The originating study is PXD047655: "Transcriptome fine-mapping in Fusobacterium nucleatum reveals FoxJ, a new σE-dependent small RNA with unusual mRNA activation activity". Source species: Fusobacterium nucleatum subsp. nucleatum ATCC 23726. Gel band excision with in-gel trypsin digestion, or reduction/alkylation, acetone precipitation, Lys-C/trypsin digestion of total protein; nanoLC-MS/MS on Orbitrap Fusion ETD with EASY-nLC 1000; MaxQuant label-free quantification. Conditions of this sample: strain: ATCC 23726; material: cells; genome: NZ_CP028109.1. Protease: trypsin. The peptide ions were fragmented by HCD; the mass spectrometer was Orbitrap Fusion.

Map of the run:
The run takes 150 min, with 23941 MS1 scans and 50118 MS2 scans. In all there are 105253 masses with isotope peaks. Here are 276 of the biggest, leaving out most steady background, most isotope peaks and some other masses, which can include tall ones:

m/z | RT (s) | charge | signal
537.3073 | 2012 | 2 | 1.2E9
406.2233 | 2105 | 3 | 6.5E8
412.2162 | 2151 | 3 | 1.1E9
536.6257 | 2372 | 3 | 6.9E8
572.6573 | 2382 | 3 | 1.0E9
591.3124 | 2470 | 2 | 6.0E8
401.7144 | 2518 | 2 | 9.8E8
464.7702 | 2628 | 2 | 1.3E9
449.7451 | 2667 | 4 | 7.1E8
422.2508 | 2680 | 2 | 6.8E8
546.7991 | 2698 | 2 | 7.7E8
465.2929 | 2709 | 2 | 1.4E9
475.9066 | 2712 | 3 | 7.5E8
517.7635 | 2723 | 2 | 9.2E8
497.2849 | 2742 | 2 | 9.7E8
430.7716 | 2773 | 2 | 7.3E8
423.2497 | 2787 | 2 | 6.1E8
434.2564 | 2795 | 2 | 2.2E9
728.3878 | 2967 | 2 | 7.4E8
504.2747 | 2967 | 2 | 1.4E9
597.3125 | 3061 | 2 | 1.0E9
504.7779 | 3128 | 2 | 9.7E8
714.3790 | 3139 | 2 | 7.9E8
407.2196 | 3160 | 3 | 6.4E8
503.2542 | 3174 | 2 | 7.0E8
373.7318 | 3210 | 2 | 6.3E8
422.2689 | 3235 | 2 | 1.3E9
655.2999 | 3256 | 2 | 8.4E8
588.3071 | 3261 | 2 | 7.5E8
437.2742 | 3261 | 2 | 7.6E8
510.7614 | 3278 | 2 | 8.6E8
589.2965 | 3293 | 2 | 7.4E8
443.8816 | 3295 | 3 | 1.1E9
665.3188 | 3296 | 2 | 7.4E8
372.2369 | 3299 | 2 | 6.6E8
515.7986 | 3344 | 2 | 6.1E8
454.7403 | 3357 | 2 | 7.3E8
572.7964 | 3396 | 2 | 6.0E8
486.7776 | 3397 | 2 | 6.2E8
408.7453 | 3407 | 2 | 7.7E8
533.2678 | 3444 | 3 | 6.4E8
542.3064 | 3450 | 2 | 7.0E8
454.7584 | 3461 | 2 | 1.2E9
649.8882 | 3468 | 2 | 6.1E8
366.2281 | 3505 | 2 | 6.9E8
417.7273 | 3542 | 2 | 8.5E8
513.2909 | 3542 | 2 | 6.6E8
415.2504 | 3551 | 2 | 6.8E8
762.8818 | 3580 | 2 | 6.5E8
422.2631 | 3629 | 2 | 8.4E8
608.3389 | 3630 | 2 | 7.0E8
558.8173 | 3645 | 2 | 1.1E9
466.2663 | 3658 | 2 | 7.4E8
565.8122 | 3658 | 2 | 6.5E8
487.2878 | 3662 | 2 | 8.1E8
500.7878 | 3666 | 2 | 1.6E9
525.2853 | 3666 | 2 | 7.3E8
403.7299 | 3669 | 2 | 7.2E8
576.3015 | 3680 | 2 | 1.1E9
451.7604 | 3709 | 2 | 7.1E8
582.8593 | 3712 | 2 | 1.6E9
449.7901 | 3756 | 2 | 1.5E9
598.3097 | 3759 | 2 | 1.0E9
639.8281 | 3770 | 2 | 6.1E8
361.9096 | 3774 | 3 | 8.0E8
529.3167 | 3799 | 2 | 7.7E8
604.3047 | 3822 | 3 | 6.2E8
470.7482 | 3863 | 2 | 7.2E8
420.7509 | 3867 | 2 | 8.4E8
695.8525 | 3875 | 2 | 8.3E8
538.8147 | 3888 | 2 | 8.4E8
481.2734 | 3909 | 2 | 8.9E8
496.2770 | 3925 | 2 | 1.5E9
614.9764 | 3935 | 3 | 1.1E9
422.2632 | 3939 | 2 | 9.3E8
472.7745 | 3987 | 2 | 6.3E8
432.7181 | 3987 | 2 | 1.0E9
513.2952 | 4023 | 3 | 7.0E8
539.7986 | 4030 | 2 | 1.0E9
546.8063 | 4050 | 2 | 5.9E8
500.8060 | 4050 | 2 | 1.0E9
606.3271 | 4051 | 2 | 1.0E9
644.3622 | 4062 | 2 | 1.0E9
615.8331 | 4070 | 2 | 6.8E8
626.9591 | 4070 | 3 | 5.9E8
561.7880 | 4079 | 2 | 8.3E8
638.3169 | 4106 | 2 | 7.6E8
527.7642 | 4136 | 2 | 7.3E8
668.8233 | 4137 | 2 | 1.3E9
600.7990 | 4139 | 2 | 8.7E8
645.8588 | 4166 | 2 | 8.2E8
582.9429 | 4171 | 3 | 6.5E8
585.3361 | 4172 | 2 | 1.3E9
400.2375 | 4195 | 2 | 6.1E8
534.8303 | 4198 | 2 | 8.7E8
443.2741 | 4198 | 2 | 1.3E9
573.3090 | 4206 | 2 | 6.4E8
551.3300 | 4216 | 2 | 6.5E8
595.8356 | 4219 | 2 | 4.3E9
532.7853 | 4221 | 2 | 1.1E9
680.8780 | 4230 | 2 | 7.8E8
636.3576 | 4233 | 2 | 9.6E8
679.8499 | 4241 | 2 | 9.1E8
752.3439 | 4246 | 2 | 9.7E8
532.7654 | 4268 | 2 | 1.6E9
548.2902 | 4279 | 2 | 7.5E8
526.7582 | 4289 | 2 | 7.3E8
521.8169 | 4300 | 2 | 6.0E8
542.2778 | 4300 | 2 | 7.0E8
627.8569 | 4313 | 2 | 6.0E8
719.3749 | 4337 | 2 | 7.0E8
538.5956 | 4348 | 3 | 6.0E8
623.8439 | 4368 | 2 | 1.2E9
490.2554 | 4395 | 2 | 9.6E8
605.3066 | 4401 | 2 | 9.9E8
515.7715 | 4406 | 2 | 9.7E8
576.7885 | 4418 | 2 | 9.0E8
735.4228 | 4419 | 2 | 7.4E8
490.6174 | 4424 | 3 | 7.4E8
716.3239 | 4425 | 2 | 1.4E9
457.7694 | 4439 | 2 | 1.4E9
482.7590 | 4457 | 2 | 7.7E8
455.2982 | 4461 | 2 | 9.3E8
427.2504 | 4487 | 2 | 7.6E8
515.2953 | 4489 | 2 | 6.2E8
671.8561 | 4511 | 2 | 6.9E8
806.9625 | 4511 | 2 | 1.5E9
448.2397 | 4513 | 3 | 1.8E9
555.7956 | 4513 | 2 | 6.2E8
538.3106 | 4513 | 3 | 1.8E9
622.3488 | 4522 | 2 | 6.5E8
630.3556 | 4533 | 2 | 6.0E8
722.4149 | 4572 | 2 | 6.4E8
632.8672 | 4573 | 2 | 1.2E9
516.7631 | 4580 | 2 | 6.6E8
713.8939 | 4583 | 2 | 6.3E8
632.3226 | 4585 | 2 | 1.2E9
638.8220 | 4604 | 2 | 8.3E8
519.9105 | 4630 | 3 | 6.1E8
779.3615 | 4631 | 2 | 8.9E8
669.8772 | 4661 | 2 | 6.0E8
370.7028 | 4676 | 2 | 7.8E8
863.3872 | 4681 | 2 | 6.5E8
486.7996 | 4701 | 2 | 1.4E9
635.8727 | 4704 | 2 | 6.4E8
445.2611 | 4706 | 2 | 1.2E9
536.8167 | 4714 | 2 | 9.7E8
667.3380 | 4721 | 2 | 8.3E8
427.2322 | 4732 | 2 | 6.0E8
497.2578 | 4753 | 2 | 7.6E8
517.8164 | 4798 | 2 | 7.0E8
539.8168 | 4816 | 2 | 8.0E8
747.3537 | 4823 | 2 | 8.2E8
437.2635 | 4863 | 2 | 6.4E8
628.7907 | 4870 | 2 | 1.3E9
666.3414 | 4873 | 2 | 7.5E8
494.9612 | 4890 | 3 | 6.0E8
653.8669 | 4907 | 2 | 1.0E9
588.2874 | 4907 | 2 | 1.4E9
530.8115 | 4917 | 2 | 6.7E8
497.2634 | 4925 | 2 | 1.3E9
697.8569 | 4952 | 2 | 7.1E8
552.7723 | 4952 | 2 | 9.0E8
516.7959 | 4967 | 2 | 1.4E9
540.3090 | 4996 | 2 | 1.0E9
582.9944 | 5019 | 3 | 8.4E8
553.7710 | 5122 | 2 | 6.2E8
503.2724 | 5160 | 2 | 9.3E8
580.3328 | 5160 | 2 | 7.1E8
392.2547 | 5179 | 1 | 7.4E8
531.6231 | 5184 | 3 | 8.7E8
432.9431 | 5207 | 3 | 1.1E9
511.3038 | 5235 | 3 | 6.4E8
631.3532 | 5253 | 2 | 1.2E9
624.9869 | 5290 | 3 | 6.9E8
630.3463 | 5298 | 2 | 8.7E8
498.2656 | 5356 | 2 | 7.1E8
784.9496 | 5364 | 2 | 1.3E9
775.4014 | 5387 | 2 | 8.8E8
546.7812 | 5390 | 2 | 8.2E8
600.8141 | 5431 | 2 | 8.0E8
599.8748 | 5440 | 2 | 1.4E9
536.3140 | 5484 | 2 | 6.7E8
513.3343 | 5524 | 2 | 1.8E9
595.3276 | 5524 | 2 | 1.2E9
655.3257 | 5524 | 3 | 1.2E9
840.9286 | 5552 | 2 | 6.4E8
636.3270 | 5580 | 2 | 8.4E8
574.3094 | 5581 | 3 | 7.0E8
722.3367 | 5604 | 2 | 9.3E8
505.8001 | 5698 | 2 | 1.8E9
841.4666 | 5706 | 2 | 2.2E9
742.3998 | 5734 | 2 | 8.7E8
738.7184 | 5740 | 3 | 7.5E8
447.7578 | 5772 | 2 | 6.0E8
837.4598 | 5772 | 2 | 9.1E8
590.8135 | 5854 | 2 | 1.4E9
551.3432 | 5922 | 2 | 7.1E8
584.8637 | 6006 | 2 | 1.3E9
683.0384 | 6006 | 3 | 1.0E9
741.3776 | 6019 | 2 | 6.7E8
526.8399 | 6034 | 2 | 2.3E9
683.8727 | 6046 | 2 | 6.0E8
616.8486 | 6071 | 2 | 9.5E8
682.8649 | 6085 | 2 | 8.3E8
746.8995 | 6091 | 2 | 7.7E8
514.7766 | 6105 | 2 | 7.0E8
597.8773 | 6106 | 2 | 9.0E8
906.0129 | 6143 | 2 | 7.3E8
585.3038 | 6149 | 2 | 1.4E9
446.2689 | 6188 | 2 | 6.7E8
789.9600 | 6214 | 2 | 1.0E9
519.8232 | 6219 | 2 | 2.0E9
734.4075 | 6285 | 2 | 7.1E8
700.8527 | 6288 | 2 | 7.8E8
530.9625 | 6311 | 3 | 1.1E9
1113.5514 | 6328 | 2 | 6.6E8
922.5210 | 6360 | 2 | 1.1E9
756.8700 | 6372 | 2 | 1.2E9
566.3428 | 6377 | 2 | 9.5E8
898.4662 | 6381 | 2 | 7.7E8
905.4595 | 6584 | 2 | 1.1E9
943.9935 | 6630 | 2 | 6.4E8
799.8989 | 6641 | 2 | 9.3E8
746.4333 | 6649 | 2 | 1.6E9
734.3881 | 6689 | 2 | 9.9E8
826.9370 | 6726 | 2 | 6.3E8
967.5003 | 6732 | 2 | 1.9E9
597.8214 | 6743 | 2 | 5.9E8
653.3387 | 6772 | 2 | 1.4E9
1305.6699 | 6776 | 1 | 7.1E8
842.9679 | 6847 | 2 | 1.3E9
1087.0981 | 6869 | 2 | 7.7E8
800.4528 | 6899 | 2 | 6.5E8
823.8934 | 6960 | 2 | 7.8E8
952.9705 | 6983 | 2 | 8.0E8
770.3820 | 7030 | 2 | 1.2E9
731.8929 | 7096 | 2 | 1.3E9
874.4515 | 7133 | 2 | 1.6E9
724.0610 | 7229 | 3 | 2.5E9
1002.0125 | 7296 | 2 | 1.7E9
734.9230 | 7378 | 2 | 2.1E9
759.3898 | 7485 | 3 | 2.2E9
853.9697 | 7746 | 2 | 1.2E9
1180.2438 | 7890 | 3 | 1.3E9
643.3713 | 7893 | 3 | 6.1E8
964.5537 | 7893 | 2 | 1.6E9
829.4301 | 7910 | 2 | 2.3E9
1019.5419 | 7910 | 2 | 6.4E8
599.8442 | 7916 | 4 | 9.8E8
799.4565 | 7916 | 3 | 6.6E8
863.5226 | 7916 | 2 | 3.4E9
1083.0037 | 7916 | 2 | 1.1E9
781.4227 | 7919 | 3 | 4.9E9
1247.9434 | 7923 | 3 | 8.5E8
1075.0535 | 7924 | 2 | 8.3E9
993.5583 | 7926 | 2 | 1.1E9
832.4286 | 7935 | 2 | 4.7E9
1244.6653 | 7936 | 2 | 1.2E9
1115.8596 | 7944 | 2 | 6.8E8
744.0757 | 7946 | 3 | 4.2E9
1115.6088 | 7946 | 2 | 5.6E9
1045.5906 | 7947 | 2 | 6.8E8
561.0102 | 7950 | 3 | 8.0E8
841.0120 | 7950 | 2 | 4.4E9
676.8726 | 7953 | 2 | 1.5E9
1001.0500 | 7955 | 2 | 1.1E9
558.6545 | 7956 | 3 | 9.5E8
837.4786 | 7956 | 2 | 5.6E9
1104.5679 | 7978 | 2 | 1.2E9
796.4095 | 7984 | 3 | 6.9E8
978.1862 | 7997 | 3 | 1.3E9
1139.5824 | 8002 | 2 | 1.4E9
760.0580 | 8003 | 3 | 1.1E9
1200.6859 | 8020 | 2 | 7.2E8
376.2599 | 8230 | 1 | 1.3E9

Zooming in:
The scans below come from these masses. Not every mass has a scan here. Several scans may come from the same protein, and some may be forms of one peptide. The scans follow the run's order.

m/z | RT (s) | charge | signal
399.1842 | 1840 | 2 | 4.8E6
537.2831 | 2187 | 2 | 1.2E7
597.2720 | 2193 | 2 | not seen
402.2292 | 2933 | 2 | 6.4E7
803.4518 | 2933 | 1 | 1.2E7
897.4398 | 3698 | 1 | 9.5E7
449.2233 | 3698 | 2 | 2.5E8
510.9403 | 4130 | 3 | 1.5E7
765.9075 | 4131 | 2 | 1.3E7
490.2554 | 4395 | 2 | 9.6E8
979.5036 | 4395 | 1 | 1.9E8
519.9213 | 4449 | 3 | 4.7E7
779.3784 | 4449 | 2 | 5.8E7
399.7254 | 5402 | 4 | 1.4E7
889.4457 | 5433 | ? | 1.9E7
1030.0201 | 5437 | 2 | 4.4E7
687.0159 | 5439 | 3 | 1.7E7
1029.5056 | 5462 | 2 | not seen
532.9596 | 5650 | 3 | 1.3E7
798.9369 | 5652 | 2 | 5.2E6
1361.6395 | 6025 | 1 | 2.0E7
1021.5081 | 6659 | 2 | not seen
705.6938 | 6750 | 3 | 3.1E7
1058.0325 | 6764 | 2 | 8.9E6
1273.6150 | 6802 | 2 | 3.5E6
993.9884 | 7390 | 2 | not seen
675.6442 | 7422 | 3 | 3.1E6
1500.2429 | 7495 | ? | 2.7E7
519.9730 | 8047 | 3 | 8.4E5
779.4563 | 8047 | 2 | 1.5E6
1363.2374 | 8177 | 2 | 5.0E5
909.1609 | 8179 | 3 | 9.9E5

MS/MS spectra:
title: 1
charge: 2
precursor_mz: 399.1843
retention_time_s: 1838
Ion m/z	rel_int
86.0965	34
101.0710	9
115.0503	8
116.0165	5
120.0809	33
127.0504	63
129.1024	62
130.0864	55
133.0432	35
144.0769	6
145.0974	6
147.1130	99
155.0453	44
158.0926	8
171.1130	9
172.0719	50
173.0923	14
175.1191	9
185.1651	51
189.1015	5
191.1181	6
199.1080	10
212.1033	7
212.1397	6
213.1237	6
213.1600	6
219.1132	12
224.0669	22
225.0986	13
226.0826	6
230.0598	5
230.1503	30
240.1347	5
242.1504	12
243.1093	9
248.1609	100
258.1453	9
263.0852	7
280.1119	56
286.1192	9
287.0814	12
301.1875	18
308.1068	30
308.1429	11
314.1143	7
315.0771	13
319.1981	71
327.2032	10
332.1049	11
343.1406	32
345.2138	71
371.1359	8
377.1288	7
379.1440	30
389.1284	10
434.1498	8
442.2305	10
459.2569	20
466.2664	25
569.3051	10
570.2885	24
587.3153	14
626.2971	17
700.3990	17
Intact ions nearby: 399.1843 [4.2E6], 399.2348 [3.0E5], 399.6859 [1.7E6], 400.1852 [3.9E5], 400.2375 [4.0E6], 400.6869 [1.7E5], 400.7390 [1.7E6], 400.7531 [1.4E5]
Best match: GNC[Carbamidomethyl]FATK
P(correct): 98%
Runners-up: none
Peak annotations:
Imm-F 120.0809
y1-H2O 129.1024
y1-NH3 130.0864
Imm-C(cam) 133.0432
a2 144.0769
internal-AT-CO 145.0974
y1 147.1130
b2-NH3 155.0453
b2 172.0719
internal-AT 173.0923
internal-FA-CO 191.1181
internal-FA 219.1132
y2-H2O 230.1503
y2 248.1609
internal-C[Carbamidomethyl]F-CO 280.1119
y3-H2O 301.1875
internal-C[Carbamidomethyl]F 308.1068
b3-NH3 315.0771
y3 319.1981
b3 332.1049
internal-C[Carbamidomethyl]FA 379.1440
y4 466.2664
y5 626.2971

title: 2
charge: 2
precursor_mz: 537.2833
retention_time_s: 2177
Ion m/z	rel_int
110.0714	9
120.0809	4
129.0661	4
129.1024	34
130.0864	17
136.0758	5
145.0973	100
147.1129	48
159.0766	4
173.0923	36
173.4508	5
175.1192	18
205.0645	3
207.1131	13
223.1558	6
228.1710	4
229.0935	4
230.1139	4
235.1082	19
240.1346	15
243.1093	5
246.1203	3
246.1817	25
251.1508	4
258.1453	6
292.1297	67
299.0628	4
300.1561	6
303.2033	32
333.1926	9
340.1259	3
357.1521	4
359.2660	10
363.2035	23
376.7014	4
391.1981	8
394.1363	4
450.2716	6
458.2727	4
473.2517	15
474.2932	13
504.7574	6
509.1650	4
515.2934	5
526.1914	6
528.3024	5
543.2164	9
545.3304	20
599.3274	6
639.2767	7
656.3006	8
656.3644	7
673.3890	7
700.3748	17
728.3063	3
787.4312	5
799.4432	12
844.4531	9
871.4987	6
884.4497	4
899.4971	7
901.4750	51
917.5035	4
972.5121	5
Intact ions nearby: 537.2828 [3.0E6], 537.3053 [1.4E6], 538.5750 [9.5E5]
Best match: TAGGNQADIVK
P(correct): 99%
Runners-up: none
Peak annotations:
internal-AG 129.0661
y1-H2O 129.1024
y1-NH3 130.0864
a2 145.0973
y1 147.1129
b2 173.0923
y2-H2O 228.1710
internal-GGN 229.0935
b3 230.1139
internal-NQ 243.1093
y2 246.1817
internal-ADI 300.1561
internal-GGNQ 357.1521
y3 359.2660
y4 474.2932
y5-NH3 528.3024
y5 545.3304
y6-NH3 656.3644
y6 673.3890
y7 787.4312
y8 844.4531
y9-NH3 884.4497
y9 901.4750
y10 972.5121

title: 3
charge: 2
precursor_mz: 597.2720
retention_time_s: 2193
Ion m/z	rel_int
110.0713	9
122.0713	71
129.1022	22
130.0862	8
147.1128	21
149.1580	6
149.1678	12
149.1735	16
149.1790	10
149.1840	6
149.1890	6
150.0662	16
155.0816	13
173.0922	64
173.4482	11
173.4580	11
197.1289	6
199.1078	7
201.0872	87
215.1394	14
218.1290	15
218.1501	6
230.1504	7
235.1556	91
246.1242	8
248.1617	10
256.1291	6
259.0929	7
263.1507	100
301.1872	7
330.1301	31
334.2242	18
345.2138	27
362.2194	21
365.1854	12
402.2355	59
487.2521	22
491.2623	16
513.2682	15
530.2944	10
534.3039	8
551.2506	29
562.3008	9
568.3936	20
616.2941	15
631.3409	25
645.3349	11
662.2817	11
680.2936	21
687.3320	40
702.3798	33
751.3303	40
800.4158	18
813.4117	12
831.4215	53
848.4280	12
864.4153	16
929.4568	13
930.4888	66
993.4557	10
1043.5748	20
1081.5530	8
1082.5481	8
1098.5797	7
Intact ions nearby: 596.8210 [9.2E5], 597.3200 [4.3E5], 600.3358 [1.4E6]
Best match: AEELAEGEM[Oxidation]AK
P(correct): 99%
Runners-up: none
Peak annotations:
y1-H2O 129.1022
y1-NH3 130.0862
y1 147.1128
a2 173.0922
b2 201.0872
y2 218.1501
y3-CH4SO 301.1872
b3 330.1301
y3 365.1854
y5-CH4SO 487.2521
y5 551.2506
y6-CH4SO 616.2941
y6-H2O 662.2817
y6 680.2936
y7-CH4SO 687.3320
y7 751.3303
y8-CH4SO 800.4158
y8 864.4153
y9-CH4SO 929.4568
y9 993.4557

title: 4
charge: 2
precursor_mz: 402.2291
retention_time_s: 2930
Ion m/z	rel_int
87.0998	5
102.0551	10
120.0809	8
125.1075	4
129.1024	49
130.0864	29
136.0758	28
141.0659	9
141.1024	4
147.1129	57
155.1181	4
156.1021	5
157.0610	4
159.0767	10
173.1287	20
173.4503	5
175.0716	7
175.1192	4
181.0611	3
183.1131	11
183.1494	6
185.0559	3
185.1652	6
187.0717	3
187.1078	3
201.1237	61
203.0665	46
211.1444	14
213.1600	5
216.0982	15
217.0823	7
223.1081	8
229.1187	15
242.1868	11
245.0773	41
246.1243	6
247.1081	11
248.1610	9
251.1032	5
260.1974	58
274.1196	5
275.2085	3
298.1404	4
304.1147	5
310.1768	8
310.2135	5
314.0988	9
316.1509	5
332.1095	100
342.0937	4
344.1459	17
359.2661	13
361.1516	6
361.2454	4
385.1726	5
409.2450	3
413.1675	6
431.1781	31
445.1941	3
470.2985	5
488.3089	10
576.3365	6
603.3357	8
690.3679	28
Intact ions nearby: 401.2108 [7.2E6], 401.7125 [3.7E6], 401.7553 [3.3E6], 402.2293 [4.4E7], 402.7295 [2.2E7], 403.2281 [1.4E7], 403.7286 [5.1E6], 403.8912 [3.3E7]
Best match: LSDEVLK
P(correct): 99%
Runners-up: none
Peak annotations:
Imm-E 102.0551
y1-H2O 129.1024
y1-NH3 130.0864
y1 147.1129
a2 173.1287
b2-H2O 183.1131
b2 201.1237
y2-H2O 242.1868
y2 260.1974
b3-H2O 298.1404
internal-SDE-H2O 314.0988
b3 316.1509
internal-SDE 332.1095
internal-DEV 344.1459
y3 359.2661
internal-SDEV 431.1781
b4 445.1941
y4-H2O 470.2985
y4 488.3089
y5 603.3357
y6 690.3679

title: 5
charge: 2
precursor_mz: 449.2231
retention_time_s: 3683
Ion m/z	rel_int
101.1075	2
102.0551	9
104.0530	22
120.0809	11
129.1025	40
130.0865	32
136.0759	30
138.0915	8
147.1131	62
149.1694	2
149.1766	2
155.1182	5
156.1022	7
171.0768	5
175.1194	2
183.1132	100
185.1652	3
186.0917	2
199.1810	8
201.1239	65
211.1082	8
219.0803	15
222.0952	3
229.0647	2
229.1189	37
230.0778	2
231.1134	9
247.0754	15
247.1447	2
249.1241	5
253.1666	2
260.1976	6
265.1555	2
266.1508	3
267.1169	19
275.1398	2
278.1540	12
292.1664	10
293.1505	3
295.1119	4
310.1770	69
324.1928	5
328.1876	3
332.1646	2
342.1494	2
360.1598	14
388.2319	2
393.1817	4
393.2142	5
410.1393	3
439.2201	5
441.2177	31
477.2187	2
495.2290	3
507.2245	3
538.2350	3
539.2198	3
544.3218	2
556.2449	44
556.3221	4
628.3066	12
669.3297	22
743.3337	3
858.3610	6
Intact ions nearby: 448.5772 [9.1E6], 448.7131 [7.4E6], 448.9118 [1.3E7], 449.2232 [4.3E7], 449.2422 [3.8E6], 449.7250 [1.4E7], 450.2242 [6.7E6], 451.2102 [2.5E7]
Best match: EVLDMYK
P(correct): 99%
Runners-up: none
Peak annotations:
Imm-K 101.1075
a1 102.0551
Imm-M 104.0530
y1-H2O 129.1025
y1-NH3 130.0865
Imm-Y 136.0759
y1 147.1131
a2 201.1239
b2-H2O 211.1082
internal-DM-CO 219.0803
b2 229.1189
internal-DM 247.0754
internal-MY-CO 267.1169
y2-H2O 292.1664
y2-NH3 293.1505
internal-MY 295.1119
y2 310.1770
b3-H2O 324.1928
internal-VLD 328.1876
internal-LDM 360.1598
internal-DMY 410.1393
b4-H2O 439.2201
y3 441.2177
y4-H2O 538.2350
y4-NH3 539.2198
y4 556.2449
y5 669.3297

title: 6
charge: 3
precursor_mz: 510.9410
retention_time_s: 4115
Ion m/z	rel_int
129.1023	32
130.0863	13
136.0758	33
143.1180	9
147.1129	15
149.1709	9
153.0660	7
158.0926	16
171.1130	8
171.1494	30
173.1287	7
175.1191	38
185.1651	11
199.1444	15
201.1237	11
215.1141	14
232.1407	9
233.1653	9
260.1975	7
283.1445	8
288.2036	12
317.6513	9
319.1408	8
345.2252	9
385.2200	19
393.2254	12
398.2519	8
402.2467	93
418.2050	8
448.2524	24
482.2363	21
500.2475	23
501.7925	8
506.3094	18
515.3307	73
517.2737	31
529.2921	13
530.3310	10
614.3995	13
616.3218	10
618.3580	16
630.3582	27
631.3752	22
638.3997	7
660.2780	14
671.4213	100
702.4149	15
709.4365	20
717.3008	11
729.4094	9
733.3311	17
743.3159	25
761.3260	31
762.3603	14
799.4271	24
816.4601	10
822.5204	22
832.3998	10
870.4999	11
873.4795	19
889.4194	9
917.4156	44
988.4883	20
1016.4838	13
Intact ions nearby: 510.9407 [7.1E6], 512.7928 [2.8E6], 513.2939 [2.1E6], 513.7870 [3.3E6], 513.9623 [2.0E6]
Best match: EVRN[Deamidated]C[Carbamidomethyl]TVGVIGLGR
P(correct): 95%
Runners-up: none
Peak annotations:
internal-IG-CO 143.1180
y1-NH3 158.0926
internal-IG 171.1130
y1 175.1191
a2 201.1237
y2-NH3 215.1141
y2 232.1407
y3 345.2252
b3 385.2200
y4 402.2467
b4-H2O 482.2363
b4 500.2475
y5 515.3307
y6 614.3995
b5 660.2780
y7 671.4213
a6 733.3311
b6-H2O 743.3159
b6 761.3260
a8 889.4194
b8 917.4156
a9 988.4883
b9 1016.4838

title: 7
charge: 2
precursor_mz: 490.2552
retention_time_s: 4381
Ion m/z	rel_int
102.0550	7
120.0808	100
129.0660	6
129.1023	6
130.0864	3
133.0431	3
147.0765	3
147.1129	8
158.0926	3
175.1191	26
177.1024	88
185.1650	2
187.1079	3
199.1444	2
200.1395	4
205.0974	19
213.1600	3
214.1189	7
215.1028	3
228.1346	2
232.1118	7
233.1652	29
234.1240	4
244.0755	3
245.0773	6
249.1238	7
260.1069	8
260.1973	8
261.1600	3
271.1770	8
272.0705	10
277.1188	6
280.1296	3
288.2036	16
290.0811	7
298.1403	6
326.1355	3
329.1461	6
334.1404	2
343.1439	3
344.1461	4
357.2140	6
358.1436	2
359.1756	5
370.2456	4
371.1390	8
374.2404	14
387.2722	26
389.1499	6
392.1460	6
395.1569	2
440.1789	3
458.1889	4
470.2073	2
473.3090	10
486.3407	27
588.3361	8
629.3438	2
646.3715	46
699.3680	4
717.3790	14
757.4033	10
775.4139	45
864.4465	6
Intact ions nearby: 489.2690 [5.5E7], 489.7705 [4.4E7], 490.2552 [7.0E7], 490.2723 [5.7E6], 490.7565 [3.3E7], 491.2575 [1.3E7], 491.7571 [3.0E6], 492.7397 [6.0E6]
Best match: GFEC[Carbamidomethyl]VVLR
P(correct): 99%
Runners-up: none
Peak annotations:
Imm-E 102.0550
Imm-F 120.0808
Imm-C(cam) 133.0431
y1-NH3 158.0926
y1 175.1191
a2 177.1024
internal-VL-CO 185.1650
internal-VV 199.1444
b2 205.0974
internal-VL 213.1600
internal-C[Carbamidomethyl]V-CO 232.1118
internal-FE-CO 249.1238
internal-C[Carbamidomethyl]V 260.1069
y2-NH3 271.1770
internal-EC[Carbamidomethyl]-H2O 272.0705
internal-FE 277.1188
y2 288.2036
internal-EC[Carbamidomethyl] 290.0811
b3 334.1404
internal-C[Carbamidomethyl]VV 359.1756
y3-NH3 370.2456
internal-EC[Carbamidomethyl]V-H2O 371.1390
y3 387.2722
internal-EC[Carbamidomethyl]V 389.1499
y4 486.3407
y5-NH3 629.3438
y5 646.3715
y6-H2O 757.4033
y6 775.4139

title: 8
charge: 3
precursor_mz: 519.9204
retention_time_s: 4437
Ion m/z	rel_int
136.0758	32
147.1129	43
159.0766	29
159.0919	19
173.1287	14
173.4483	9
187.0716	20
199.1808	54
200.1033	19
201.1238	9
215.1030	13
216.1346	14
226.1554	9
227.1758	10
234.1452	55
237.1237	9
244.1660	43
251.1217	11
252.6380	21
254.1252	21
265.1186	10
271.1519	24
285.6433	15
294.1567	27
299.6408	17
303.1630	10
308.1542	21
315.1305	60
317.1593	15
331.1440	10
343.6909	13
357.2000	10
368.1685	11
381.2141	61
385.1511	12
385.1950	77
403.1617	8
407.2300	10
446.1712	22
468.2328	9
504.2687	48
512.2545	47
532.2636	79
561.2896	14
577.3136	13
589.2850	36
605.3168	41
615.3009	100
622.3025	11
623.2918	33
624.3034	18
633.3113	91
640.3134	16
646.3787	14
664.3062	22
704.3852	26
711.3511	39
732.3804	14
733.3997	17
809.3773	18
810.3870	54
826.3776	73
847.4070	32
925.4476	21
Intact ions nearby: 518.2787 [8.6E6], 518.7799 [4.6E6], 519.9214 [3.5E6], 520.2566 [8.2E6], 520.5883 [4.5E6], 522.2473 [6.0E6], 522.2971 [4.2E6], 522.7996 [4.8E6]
Best match: NRNFTVDAQMFSK
P(correct): 99%
Runners-up: none
Peak annotations:
y1 147.1129
internal-DA-CO 159.0766
internal-TV-CO 173.1287
internal-DA 187.0716
internal-AQ 200.1033
internal-TV 201.1238
internal-VD 215.1030
y2-H2O 216.1346
y2 234.1452
b2-NH3 254.1252
b2 271.1519
b5-H2O^2 308.1542
internal-DAQ 315.1305
b5^2 317.1593
internal-AQM 331.1440
a3 357.2000
b3-NH3 368.1685
y3 381.2141
b3 385.1950
internal-DAQM 446.1712
a4 504.2687
y4 512.2545
b4 532.2636
a5 605.3168
b5-H2O 615.3009
y5-H2O 622.3025
y5-NH3 623.2918
b5 633.3113
y5 640.3134
a6 704.3852
y6 711.3511
b6 732.3804
y7 826.3776
b7 847.4070
y8 925.4476

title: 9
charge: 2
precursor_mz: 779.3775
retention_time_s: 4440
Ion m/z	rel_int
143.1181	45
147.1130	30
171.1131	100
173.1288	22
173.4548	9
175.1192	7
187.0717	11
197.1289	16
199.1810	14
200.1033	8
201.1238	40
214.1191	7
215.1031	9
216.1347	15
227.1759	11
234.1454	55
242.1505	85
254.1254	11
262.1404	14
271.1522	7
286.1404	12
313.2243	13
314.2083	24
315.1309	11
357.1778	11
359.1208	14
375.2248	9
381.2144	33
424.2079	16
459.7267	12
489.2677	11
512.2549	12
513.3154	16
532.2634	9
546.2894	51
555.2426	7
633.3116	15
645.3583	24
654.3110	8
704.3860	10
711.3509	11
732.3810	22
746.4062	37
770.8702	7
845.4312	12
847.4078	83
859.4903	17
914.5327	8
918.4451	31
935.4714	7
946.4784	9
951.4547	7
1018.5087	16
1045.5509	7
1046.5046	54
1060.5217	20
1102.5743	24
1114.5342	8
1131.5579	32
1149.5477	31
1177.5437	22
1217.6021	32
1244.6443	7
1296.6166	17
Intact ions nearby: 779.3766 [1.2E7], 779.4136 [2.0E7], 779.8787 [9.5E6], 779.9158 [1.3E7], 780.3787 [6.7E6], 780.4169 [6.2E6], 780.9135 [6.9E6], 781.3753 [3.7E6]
The same neutral mass as scan 8, in a different charge state and at about the same time. Shared peaks include that scan's b5, b6, b7, y1, y2, y3, y4 and y6.
Best match: NRNFTVDAQMFSK
P(correct): 99%
Runners-up: none
Peak annotations:
y1 147.1130
y2-H2O 216.1347
y2 234.1454
b2-NH3 254.1254
b2 271.1522
internal-VDA 286.1404
internal-DAQ 315.1309
y3 381.2144
b7^2 424.2079
b8^2 459.7267
y4 512.2549
b4 532.2634
b5 633.3116
a6 704.3860
y6 711.3509
b6 732.3810
precursor-NH3^2 770.8702
b7 847.4078
b8 918.4451
a9 1018.5087
b9 1046.5046
a10 1149.5477
b10 1177.5437
Looks chimeric with: VAAVDGGEITVGNLDK, 2+, precursor 779.41. Ions: b2 171.1131, b3 242.1505, y2 262.1404, y3 375.2248, y4 489.2677, y5 546.2894, y6 645.3583, y7 746.4062, y8 859.4903, y10 1045.5509, y11 1102.5743, y12 1217.6021

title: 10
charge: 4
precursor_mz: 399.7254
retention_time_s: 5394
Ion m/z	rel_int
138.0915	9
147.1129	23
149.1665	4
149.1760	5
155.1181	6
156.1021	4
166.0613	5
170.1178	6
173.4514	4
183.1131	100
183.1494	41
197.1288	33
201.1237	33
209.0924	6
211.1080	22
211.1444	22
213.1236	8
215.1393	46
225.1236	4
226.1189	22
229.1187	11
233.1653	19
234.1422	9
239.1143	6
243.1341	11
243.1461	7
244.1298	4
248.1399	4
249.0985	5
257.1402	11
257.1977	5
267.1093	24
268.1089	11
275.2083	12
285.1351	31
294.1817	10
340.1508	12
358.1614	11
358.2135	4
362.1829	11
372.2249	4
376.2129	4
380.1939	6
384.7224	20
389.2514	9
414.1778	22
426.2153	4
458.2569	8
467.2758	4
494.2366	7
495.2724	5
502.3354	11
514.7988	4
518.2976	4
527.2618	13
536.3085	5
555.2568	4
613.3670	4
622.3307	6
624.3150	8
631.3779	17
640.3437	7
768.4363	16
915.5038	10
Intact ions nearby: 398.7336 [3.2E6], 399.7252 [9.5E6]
Best match: EVEIPLFHELNKK
P(correct): 99%
Runners-up: none
Peak annotations:
y1 147.1129
a2 201.1237
b2-H2O 211.1080
b2 229.1187
y2-H2O 257.1977
y2 275.2083
b3-H2O 340.1508
b3 358.1614
internal-PLF 358.2135
internal-HEL-H2O 362.1829
y3-NH3 372.2249
y6-NH3^2 376.2129
internal-HEL 380.1939
y6^2 384.7224
y3 389.2514
internal-FHE 414.1778
y7^2 458.2569
internal-HELN 494.2366
internal-PLFH 495.2724
y4 502.3354
y8^2 514.7988
internal-LFHE 527.2618
y5-H2O 613.3670
internal-PLFHE 624.3150
y5 631.3779
y6 768.4363
y7 915.5038

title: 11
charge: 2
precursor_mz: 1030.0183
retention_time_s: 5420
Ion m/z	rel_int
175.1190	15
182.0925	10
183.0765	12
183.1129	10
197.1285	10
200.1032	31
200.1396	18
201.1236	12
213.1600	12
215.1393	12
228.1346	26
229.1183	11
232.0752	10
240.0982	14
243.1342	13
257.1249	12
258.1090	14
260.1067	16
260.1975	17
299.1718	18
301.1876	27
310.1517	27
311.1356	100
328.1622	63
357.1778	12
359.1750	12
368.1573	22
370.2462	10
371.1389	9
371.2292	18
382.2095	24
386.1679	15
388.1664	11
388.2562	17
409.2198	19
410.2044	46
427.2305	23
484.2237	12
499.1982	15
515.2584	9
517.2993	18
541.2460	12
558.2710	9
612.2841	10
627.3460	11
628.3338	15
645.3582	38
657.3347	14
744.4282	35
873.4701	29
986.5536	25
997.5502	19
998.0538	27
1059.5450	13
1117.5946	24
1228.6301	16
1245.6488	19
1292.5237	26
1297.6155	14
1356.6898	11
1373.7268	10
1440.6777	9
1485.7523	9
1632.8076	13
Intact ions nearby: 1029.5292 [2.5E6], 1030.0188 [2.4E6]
Best match: QAQVMQQQMLEVQEQLK
P(correct): 99%
Runners-up: none
Peak annotations:
b2-H2O 182.0925
b2-NH3 183.0765
b2 200.1032
internal-QV-CO 200.1396
internal-EV-CO 201.1236
internal-LE-CO 215.1393
internal-QV 228.1346
internal-EV 229.1183
internal-QE-H2O 240.0982
internal-LE 243.1342
internal-QQ 257.1249
internal-QE 258.1090
internal-MQ 260.1067
y2 260.1975
internal-AQV 299.1718
b3-H2O 310.1517
b3-NH3 311.1356
b3 328.1622
internal-EVQ 357.1778
internal-QVM 359.1750
internal-QEQ-H2O 368.1573
y3-H2O 370.2462
y3-NH3 371.2292
internal-QEQ 386.1679
internal-MQQ 388.1664
y3 388.2562
b4-H2O 409.2198
b4-NH3 410.2044
b4 427.2305
y4 517.2993
b5-NH3 541.2460
b5 558.2710
y5-H2O 627.3460
y5-NH3 628.3338
y5 645.3582
y6 744.4282
y7 873.4701
y8 986.5536
y9 1117.5946
y10-NH3 1228.6301
y10 1245.6488
b11-H2O 1297.6155
y11-NH3 1356.6898
y13 1632.8076

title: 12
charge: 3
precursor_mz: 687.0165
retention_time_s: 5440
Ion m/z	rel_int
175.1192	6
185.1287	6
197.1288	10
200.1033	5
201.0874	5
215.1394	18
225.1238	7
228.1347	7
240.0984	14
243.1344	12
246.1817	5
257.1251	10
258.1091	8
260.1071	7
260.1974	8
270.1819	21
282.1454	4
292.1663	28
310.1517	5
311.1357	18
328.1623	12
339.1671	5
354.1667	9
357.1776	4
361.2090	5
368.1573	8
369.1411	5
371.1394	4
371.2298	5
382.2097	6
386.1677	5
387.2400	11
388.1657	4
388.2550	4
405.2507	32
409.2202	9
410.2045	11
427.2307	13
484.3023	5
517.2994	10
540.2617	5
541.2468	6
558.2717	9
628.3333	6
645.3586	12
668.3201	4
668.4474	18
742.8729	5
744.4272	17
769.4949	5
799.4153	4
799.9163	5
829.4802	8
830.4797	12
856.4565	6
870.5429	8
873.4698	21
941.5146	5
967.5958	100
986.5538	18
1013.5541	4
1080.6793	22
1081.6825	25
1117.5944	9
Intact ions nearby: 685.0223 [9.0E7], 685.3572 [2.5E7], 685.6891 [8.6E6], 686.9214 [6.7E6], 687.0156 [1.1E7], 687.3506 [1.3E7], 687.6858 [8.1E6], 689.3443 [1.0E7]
Same neutral mass as scan 11, at another charge and at about the same time. The peaks in common include scan 11's y2, y3, y4, y5, y6, y7, y8 and y9.
Best match: QAQVMQQQMLEVQEQLK
P(correct): 99%
Runners-up: none
Peak annotations:
b2 200.1033
y2 260.1974
b3-H2O 310.1517
b3-NH3 311.1357
b3 328.1623
internal-EVQ-H2O 339.1671
internal-EVQ 357.1776
internal-QEQ-H2O 368.1573
y3-NH3 371.2298
internal-QEQ 386.1677
internal-MQQ 388.1657
y3 388.2550
b4-H2O 409.2202
b4-NH3 410.2045
b4 427.2307
y4 517.2994
b5-H2O 540.2617
b5-NH3 541.2468
b5 558.2717
y5-NH3 628.3333
y5 645.3586
b6-H2O 668.3201
y12-NH3^2 742.8729
y6 744.4272
y7 873.4698
y8 986.5538
y9 1117.5944

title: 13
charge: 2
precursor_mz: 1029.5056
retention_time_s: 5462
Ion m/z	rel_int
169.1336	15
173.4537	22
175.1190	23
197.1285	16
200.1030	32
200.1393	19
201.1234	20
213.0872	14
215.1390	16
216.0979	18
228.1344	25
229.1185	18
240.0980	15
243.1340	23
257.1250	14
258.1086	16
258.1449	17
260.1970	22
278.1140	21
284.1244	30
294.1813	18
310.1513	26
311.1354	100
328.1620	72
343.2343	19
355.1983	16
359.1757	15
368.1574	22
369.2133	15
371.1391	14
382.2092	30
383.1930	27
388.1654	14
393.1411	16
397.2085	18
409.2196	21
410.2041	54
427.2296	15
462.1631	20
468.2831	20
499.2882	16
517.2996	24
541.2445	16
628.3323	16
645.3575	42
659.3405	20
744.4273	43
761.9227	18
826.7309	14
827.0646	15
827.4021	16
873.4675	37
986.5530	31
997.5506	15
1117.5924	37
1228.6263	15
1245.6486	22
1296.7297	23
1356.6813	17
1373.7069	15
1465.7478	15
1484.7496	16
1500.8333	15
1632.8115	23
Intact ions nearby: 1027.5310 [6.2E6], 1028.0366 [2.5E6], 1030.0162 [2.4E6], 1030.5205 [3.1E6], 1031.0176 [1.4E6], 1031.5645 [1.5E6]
Compared with scan 11, the neutral mass is about 1.03 Da lighter. Shared peaks include that scan's y2, y4, y5, y6, y7, y8, y9 and y10.
Best match: [Gln->pyro-Glu]-QAQVM[Oxidation]QQQMLEVQEQLK
P(correct): 99%
Runners-up: none
Peak annotations:
y2 260.1970
b3 311.1354
a4 382.2092
internal-QQM 388.1654
b4 410.2041
y4-H2O 499.2882
y4 517.2996
y5-NH3 628.3323
y5 645.3575
y6 744.4273
y7 873.4675
y8 986.5530
y9 1117.5924
y10-NH3 1228.6263
y10 1245.6486
y11-NH3 1356.6813
y11 1373.7069
y12-NH3 1484.7496

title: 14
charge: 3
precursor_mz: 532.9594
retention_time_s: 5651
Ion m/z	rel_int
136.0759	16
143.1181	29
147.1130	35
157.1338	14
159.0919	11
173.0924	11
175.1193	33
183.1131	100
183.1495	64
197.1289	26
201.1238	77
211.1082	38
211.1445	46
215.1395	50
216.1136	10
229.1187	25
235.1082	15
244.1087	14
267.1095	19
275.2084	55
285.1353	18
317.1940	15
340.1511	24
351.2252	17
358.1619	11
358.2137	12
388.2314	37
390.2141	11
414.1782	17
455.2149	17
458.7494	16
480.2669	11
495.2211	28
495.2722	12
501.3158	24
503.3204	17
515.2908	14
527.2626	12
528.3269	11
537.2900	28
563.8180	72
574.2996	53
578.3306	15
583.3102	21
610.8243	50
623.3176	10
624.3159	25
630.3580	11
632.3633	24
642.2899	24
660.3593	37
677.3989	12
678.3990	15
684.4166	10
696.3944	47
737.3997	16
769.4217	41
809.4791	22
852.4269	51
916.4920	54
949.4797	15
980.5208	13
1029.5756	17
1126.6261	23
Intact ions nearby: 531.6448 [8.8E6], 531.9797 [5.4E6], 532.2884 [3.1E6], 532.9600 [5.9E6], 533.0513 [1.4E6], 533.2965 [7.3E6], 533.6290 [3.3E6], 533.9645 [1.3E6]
Compared with scan 10, this peptide measures about 0.98 Da heavier. Recurring here: that scan's b2, b3, y1 and y2. Shifted by that mass, divided by the ion's charge: that scan's y4 to 503.3204, y5 to 632.3633, y6 to 769.4217, y7 to 916.4920, y7^2 to 458.7494.
Best match: EVEIPLFHELN[Deamidated]KK
P(correct): 98%
Runners-up: none
Peak annotations:
y1 147.1130
a2 201.1238
b2-H2O 211.1082
b2 229.1187
y2 275.2084
b3-H2O 340.1511
b3 358.1619
internal-PLF 358.2137
internal-FHE 414.1782
y7^2 458.7494
internal-HELN[Deamidated] 495.2211
internal-PLFH 495.2722
y4 503.3204
y8^2 515.2908
internal-LFHE 527.2626
y9^2 563.8180
internal-PLFHE 624.3159
y5 632.3633
internal-PLFHEL 737.3997
y6 769.4217
y7 916.4920
y8 1029.5756
y9 1126.6261

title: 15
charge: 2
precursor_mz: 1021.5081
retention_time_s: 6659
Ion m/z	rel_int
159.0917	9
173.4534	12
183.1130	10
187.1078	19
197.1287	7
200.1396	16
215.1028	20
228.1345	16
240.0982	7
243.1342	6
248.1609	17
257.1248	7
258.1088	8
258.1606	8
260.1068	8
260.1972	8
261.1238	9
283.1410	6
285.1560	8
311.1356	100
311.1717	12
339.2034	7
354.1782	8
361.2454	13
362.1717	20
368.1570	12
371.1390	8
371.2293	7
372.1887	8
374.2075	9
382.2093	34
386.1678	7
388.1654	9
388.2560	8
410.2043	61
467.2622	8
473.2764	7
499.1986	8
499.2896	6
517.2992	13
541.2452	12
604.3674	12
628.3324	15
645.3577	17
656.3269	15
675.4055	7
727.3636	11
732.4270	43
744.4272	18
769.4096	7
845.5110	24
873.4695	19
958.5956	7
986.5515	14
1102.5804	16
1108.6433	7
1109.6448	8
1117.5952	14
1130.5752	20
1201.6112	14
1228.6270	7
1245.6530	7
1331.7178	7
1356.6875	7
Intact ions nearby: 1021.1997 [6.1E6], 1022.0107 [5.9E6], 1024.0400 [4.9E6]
Relative to scan 13, the neutral mass is about 15.99 Da lighter. Recurring here: that scan's y2, y4, y5, y6, y7, y8, y9 and y10.
Best match: [Gln->pyro-Glu]-QAQVMQQQMLEVQEQLK
P(correct): 99%
Runners-up: none
Peak annotations:
y2 260.1972
a3 283.1410
b3 311.1356
internal-QEQ-H2O 368.1570
y3-NH3 371.2293
a4 382.2093
internal-QEQ 386.1678
internal-MQQ 388.1654
y3 388.2560
b4 410.2043
y4-H2O 499.2896
y4 517.2992
b5 541.2452
y5-NH3 628.3324
y5 645.3577
y6 744.4272
y7 873.4695
y8 986.5515
y9 1117.5952
y10-NH3 1228.6270
y10 1245.6530
y11-NH3 1356.6875

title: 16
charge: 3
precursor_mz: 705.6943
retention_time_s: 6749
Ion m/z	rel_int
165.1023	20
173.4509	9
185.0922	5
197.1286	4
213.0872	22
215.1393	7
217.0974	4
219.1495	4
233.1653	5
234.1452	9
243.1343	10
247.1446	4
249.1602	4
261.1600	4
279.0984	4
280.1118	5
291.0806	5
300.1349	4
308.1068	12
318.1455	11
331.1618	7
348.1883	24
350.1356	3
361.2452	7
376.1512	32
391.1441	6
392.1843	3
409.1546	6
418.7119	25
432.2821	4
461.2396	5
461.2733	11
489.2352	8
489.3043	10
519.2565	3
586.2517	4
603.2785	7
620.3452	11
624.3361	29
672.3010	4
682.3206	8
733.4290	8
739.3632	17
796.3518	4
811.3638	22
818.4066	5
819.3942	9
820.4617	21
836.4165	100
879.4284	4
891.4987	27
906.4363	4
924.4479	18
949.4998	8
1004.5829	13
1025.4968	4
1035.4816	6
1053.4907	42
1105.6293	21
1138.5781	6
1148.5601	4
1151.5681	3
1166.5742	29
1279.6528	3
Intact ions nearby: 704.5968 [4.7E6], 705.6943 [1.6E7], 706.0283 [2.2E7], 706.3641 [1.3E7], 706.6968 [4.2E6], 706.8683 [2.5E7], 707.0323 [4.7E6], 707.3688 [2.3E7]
Best match: KEGFGYELELIPDYLNSK
P(correct): 99%
Runners-up: none
Peak annotations:
internal-PD-CO 185.0922
internal-PD 213.0872
internal-EL-CO 215.1393
y2 234.1452
internal-EL 243.1343
internal-DY 279.0984
y3-NH3 331.1618
y3 348.1883
internal-GYE 350.1356
internal-PDY 376.1512
internal-DYL 392.1843
y7^2 418.7119
y4 461.2733
internal-IPDY 489.2352
b5 519.2565
internal-PDYLN 603.2785
y5 624.3361
b6 682.3206
y6 739.3632
b7 811.3638
y7-H2O 818.4066
y7-NH3 819.3942
y7 836.4165
b8-H2O 906.4363
b8 924.4479
y8 949.4998
a9 1025.4968
b9-H2O 1035.4816
b9 1053.4907
a10 1138.5781
b10-H2O 1148.5601
b10 1166.5742
b11 1279.6528

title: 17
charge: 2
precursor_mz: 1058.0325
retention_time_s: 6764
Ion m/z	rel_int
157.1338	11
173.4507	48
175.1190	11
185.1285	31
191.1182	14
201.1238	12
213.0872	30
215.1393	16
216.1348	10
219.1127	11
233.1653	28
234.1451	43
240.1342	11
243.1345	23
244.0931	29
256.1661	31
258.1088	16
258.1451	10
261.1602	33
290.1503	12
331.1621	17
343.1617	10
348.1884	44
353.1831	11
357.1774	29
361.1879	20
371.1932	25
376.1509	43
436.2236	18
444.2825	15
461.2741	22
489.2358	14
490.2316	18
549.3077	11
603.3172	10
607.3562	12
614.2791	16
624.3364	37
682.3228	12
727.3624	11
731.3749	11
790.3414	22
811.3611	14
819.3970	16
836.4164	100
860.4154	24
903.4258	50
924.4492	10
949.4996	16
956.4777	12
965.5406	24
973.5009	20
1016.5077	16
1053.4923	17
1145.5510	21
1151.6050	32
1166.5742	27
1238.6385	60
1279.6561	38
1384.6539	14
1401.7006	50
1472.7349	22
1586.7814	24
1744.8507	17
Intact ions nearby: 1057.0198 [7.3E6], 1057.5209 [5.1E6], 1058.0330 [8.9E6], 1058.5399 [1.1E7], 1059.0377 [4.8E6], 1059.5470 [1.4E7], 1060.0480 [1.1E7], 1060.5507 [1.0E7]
Same neutral mass as scan 16, in a different charge state and at about the same time. Recurring here: that scan's b10, b11, y2, y3, y4, y5, y7 and y8.
Best match: KEGFGYELELIPDYLNSK
P(correct): 99%
Runners-up: none
Peak annotations:
y2-H2O 216.1348
y2 234.1451
b2-H2O 240.1342
b2 258.1451
y3-NH3 331.1621
y3 348.1884
internal-PDY 376.1509
y4 461.2741
internal-IPDY 489.2358
y5 624.3364
b6 682.3228
b7 811.3611
y7-NH3 819.3970
y7 836.4164
b8 924.4492
y8 949.4996
b9 1053.4923
b10 1166.5742
b11 1279.6561

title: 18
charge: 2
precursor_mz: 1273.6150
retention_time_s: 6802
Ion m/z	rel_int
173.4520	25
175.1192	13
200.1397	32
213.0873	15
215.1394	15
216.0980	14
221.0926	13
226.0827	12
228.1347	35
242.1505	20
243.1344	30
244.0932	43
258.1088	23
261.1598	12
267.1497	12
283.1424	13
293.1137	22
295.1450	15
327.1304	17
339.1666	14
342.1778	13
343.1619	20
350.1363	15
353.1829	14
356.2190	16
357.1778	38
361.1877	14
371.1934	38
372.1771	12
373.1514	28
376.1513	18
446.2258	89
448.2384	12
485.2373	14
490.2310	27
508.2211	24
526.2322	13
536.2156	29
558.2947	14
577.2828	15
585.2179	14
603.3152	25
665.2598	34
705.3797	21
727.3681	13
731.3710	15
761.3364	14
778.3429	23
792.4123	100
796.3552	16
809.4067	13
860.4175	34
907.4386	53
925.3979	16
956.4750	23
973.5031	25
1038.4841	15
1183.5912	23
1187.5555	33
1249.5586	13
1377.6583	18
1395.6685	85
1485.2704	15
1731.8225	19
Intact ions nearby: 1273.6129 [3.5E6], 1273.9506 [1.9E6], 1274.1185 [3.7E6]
Best match: EGFGYELELIPDYLN[Deamidated]SKETAEK
P(correct): 90%
Runners-up: none
Peak annotations:
internal-GYE 350.1363
internal-LEL 356.2190
internal-ELE 372.1771
b4-H2O 373.1514
internal-PDY 376.1513
internal-SKET 446.2258
y4 448.2384
b5-H2O 536.2156
y5 577.2828
b6-H2O 665.2598
y6 705.3797
b7-H2O 778.3429
y7 792.4123
b7 796.3552
y8 907.4386
b8 925.3979
b9 1038.4841
y10 1183.5912
y12-H2O 1377.6583
y12 1395.6685

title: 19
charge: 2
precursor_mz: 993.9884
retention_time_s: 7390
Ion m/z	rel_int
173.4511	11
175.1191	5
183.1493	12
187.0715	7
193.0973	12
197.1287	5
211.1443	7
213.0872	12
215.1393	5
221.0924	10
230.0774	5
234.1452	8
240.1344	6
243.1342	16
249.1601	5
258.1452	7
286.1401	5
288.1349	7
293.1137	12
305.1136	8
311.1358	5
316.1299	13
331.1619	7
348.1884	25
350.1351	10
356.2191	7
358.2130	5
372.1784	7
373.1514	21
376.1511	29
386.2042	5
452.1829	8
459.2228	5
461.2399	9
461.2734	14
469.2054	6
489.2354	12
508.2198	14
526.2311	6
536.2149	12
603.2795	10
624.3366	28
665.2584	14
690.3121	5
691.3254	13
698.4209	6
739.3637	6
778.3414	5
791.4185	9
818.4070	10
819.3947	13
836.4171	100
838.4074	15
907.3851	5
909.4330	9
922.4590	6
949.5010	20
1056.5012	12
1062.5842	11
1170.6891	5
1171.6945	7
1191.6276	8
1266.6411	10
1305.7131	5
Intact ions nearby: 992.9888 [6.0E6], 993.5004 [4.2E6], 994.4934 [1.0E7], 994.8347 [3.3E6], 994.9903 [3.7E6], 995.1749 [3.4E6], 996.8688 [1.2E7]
Compared with scan 17, this peptide measures about 128.09 Da lighter. The peaks in common include that scan's y2, y3, y4, y5, y7 and y8.
Best match: EGFGYELELIPDYLNSK
P(correct): 99%
Runners-up: none
Peak annotations:
internal-IP-CO 183.1493
b2 187.0715
internal-GY-CO 193.0973
internal-IP 211.1443
internal-PD 213.0872
internal-EL-CO 215.1393
internal-GY 221.0924
y2 234.1452
internal-EL 243.1342
internal-YE 293.1137
b3-H2O 316.1299
y3-NH3 331.1619
y3 348.1884
internal-GYE 350.1351
internal-LEL 356.2191
internal-ELE 372.1784
b4-H2O 373.1514
internal-PDY 376.1511
y4 461.2734
internal-IPDY 489.2354
b5-H2O 536.2149
internal-PDYLN 603.2795
y5 624.3366
b6-H2O 665.2584
internal-PDYLNS 690.3121
y6 739.3637
b7-H2O 778.3414
y7-H2O 818.4070
y7-NH3 819.3947
y7 836.4171
b8-H2O 907.3851
y8 949.5010
y9 1062.5842
y10 1191.6276

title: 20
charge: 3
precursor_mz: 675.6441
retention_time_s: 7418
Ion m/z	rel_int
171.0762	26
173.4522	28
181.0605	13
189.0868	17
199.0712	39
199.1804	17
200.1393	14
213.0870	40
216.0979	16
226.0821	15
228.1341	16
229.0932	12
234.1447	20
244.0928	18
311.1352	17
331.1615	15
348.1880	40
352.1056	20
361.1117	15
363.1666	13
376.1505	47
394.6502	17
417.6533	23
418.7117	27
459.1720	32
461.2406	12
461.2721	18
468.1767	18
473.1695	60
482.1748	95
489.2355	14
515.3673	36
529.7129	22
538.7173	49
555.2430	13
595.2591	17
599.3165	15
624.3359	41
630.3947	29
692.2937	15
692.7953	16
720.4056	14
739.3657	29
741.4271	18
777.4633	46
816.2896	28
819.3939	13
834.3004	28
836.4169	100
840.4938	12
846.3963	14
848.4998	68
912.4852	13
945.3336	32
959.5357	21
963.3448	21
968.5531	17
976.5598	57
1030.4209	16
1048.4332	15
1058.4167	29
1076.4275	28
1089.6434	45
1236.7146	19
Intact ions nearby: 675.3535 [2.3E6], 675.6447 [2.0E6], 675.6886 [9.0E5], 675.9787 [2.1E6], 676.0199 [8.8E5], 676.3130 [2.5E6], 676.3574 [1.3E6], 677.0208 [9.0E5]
Relative to scan 19, this peptide measures about 37.95 Da heavier. Recurring here: that scan's y2, y3, y4, y5, y6 and y7.
Best match: EGFGYELELIPDYLNSK + a calcium ion in place of two protons (+37.947 Da) (site open)
P(correct): 90%
Runners-up: none
Peak annotations:
y2 234.1447
y3-NH3 331.1615
y3 348.1880
internal-PDY 376.1505
y7^2 418.7117
y4 461.2721
internal-IPDY 489.2355
y5 624.3359
y6 739.3657
b7-H2O 816.2896
y7-NH3 819.3939
b7 834.3004
y7 836.4169
y14^2 846.3963
b8-H2O 945.3336
b8 963.3448
a9 1048.4332
b9-H2O 1058.4167
b9 1076.4275

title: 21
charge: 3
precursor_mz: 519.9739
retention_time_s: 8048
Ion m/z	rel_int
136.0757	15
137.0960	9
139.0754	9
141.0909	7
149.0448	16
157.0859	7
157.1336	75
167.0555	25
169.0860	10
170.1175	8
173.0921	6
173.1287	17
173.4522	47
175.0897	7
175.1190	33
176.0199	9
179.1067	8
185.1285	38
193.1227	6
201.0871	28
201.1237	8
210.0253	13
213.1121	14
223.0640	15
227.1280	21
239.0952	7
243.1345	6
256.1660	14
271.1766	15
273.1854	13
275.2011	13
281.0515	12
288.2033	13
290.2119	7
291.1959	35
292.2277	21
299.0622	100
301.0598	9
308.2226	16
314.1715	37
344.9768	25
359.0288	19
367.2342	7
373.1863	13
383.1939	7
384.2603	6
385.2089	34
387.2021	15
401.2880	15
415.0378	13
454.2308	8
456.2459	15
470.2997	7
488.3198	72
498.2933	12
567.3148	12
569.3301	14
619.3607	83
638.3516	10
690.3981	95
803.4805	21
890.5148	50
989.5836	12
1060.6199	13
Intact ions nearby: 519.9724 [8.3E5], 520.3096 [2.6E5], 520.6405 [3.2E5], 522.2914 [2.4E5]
Best match: AIAELAVSLAMSLLR
P(correct): 99%
Runners-up: none
Peak annotations:
a2 157.1336
internal-AE-CO 173.0921
internal-SL-CO 173.1287
y1 175.1190
b2 185.1285
internal-AE 201.0871
internal-SL 201.1237
internal-EL 243.1345
b3 256.1660
y2-NH3 271.1766
y2 288.2033
internal-IAE 314.1715
y3-NH3 384.2603
b4 385.2089
y3 401.2880
a5 470.2997
y4 488.3198
b5 498.2933
b6 569.3301
y5 619.3607
y6 690.3981
y7 803.4805
y8 890.5148
y9 989.5836
y10 1060.6199

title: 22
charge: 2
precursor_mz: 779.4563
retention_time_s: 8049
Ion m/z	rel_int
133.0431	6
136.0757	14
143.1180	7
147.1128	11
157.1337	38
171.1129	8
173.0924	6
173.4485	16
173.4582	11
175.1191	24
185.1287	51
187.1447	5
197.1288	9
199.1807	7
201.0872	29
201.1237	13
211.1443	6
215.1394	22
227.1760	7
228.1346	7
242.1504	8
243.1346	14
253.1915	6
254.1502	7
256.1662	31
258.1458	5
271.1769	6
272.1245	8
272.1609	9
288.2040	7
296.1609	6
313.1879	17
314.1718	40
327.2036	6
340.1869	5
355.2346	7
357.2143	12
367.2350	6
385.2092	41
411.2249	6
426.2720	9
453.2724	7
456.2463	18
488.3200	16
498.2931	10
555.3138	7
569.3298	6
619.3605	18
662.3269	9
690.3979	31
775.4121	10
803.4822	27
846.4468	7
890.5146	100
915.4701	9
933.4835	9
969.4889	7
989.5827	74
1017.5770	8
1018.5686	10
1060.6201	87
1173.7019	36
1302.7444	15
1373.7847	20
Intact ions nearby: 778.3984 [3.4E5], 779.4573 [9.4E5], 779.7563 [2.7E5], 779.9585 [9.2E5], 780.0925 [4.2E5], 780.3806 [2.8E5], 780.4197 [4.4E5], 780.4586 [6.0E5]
Same neutral mass as scan 21, in a different charge state and at about the same time. Shared peaks include scan 21's y2, y4, y5, y6, y7, y8, y9 and y10.
Best match: AIAELAVSLAMSLLR
P(correct): 99%
Runners-up: none
Peak annotations:
internal-AV-CO 143.1180
a2 157.1337
internal-AV 171.1129
internal-AE-CO 173.0924
y1 175.1191
b2 185.1287
internal-LL-CO 199.1807
internal-AE 201.0872
internal-SL 201.1237
internal-EL-CO 215.1394
internal-LL 227.1760
internal-EL 243.1346
internal-SLA-H2O 254.1502
b3 256.1662
internal-AVS 258.1458
y2-NH3 271.1769
internal-SLA 272.1609
y2 288.2040
internal-IAE-H2O 296.1609
internal-IAE 314.1718
a4 357.2143
b4 385.2092
y4 488.3200
b5 498.2931
b6 569.3298
y5 619.3605
y6 690.3979
y7 803.4822
y8 890.5146
y9 989.5827
y10 1060.6201
y11 1173.7019
y12 1302.7444
y13 1373.7847

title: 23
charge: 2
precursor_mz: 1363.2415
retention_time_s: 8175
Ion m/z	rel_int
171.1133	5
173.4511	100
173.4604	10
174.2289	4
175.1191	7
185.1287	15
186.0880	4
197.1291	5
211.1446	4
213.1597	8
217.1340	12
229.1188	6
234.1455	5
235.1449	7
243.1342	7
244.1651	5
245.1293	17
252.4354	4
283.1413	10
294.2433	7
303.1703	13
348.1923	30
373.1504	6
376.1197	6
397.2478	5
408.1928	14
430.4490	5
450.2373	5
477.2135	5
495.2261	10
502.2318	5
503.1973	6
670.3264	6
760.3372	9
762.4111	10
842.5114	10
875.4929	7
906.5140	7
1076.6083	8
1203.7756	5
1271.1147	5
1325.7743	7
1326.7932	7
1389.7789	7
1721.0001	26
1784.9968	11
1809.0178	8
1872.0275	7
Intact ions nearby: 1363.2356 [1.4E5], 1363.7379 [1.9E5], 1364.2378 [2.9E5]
Best match: LAYVPFYSPNAIAELAVSLAM[Oxidation]SLLR
P(correct): 90%
Runners-up: none
Peak annotations:
y1 175.1191
b2 185.1287
b3 348.1923
y8-CH4SO 842.5114
y8 906.5140
y10 1076.6083
y13-CH4SO 1325.7743
y13 1389.7789
y17-CH4SO 1721.0001
y17 1784.9968
y18 1872.0275

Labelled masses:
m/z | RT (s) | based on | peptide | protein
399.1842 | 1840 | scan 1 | GNC[Carbamidomethyl]FATK | pdxB
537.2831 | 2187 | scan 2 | TAGGNQADIVK | Nucleoid-associated protein HMPREF0397_1747 (D5REW2)
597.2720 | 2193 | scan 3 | AEELAEGEM[Oxidation]AK | Nucleoid-associated protein HMPREF0397_1747 (D5REW2)
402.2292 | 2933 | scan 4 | LSDEVLK | Nucleoid-associated protein HMPREF0397_1747 (D5REW2)
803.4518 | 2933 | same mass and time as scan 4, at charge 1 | LSDEVLK | Nucleoid-associated protein HMPREF0397_1747 (D5REW2)
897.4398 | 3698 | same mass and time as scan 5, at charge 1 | EVLDMYK | pdxB
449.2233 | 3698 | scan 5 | EVLDMYK | pdxB
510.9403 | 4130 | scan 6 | EVRN[Deamidated]C[Carbamidomethyl]TVGVIGLGR | pdxB
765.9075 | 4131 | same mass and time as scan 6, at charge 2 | EVRN[Deamidated]C[Carbamidomethyl]TVGVIGLGR | pdxB
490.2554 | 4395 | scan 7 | GFEC[Carbamidomethyl]VVLR | pdxB
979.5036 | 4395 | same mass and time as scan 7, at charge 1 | GFEC[Carbamidomethyl]VVLR | pdxB
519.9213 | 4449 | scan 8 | NRNFTVDAQMFSK | pdxB
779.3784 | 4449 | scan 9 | NRNFTVDAQMFSK | pdxB
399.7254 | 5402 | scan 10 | EVEIPLFHELNKK | pdxB
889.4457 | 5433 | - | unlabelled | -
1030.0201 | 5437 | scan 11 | QAQVMQQQMLEVQEQLK | Nucleoid-associated protein HMPREF0397_1747 (D5REW2)
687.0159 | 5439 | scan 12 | QAQVMQQQMLEVQEQLK | Nucleoid-associated protein HMPREF0397_1747 (D5REW2)
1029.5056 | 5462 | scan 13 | [Gln->pyro-Glu]-QAQVM[Oxidation]QQQMLEVQEQLK | Nucleoid-associated protein HMPREF0397_1747 (D5REW2)
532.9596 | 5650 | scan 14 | EVEIPLFHELN[Deamidated]KK | pdxB
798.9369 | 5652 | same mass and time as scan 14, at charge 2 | EVEIPLFHELN[Deamidated]KK | pdxB
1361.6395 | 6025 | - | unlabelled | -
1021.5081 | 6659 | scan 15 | [Gln->pyro-Glu]-QAQVMQQQMLEVQEQLK | Nucleoid-associated protein HMPREF0397_1747 (D5REW2)
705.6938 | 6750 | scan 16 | KEGFGYELELIPDYLNSK | pdxB
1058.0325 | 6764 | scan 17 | KEGFGYELELIPDYLNSK | pdxB
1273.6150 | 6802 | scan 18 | EGFGYELELIPDYLN[Deamidated]SKETAEK | pdxB
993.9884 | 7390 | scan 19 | EGFGYELELIPDYLNSK | pdxB
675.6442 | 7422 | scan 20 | EGFGYELELIPDYLNSK plus a calcium ion in place of two protons (+37.947 Da), site not determined | pdxB
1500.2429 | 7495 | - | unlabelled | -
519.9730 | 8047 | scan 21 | AIAELAVSLAMSLLR | pdxB
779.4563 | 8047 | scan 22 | AIAELAVSLAMSLLR | pdxB
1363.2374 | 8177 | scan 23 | LAYVPFYSPNAIAELAVSLAM[Oxidation]SLLR | pdxB
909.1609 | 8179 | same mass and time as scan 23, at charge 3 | LAYVPFYSPNAIAELAVSLAM[Oxidation]SLLR | pdxB

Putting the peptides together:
- Scans 1, 5, 6, 7, 8, 9, 10, 14, 16, 17, 18, 19, 20, 21, 22 and 23: 11 peptides of 4-phosphoerythronate dehydrogenase (pdxB, D5RE86). These scans cover residues 10-44, 47-68, 97-121 and 132-158 of its 338 residues.
- Scans 2, 3, 4, 11, 12, 13 and 15: 4 peptides of Nucleoid-associated protein HMPREF0397_1747 (HMPREF0397_1747, D5REW2). These scans cover residues 10-37, 65-71 and 95-105 of its 116 residues.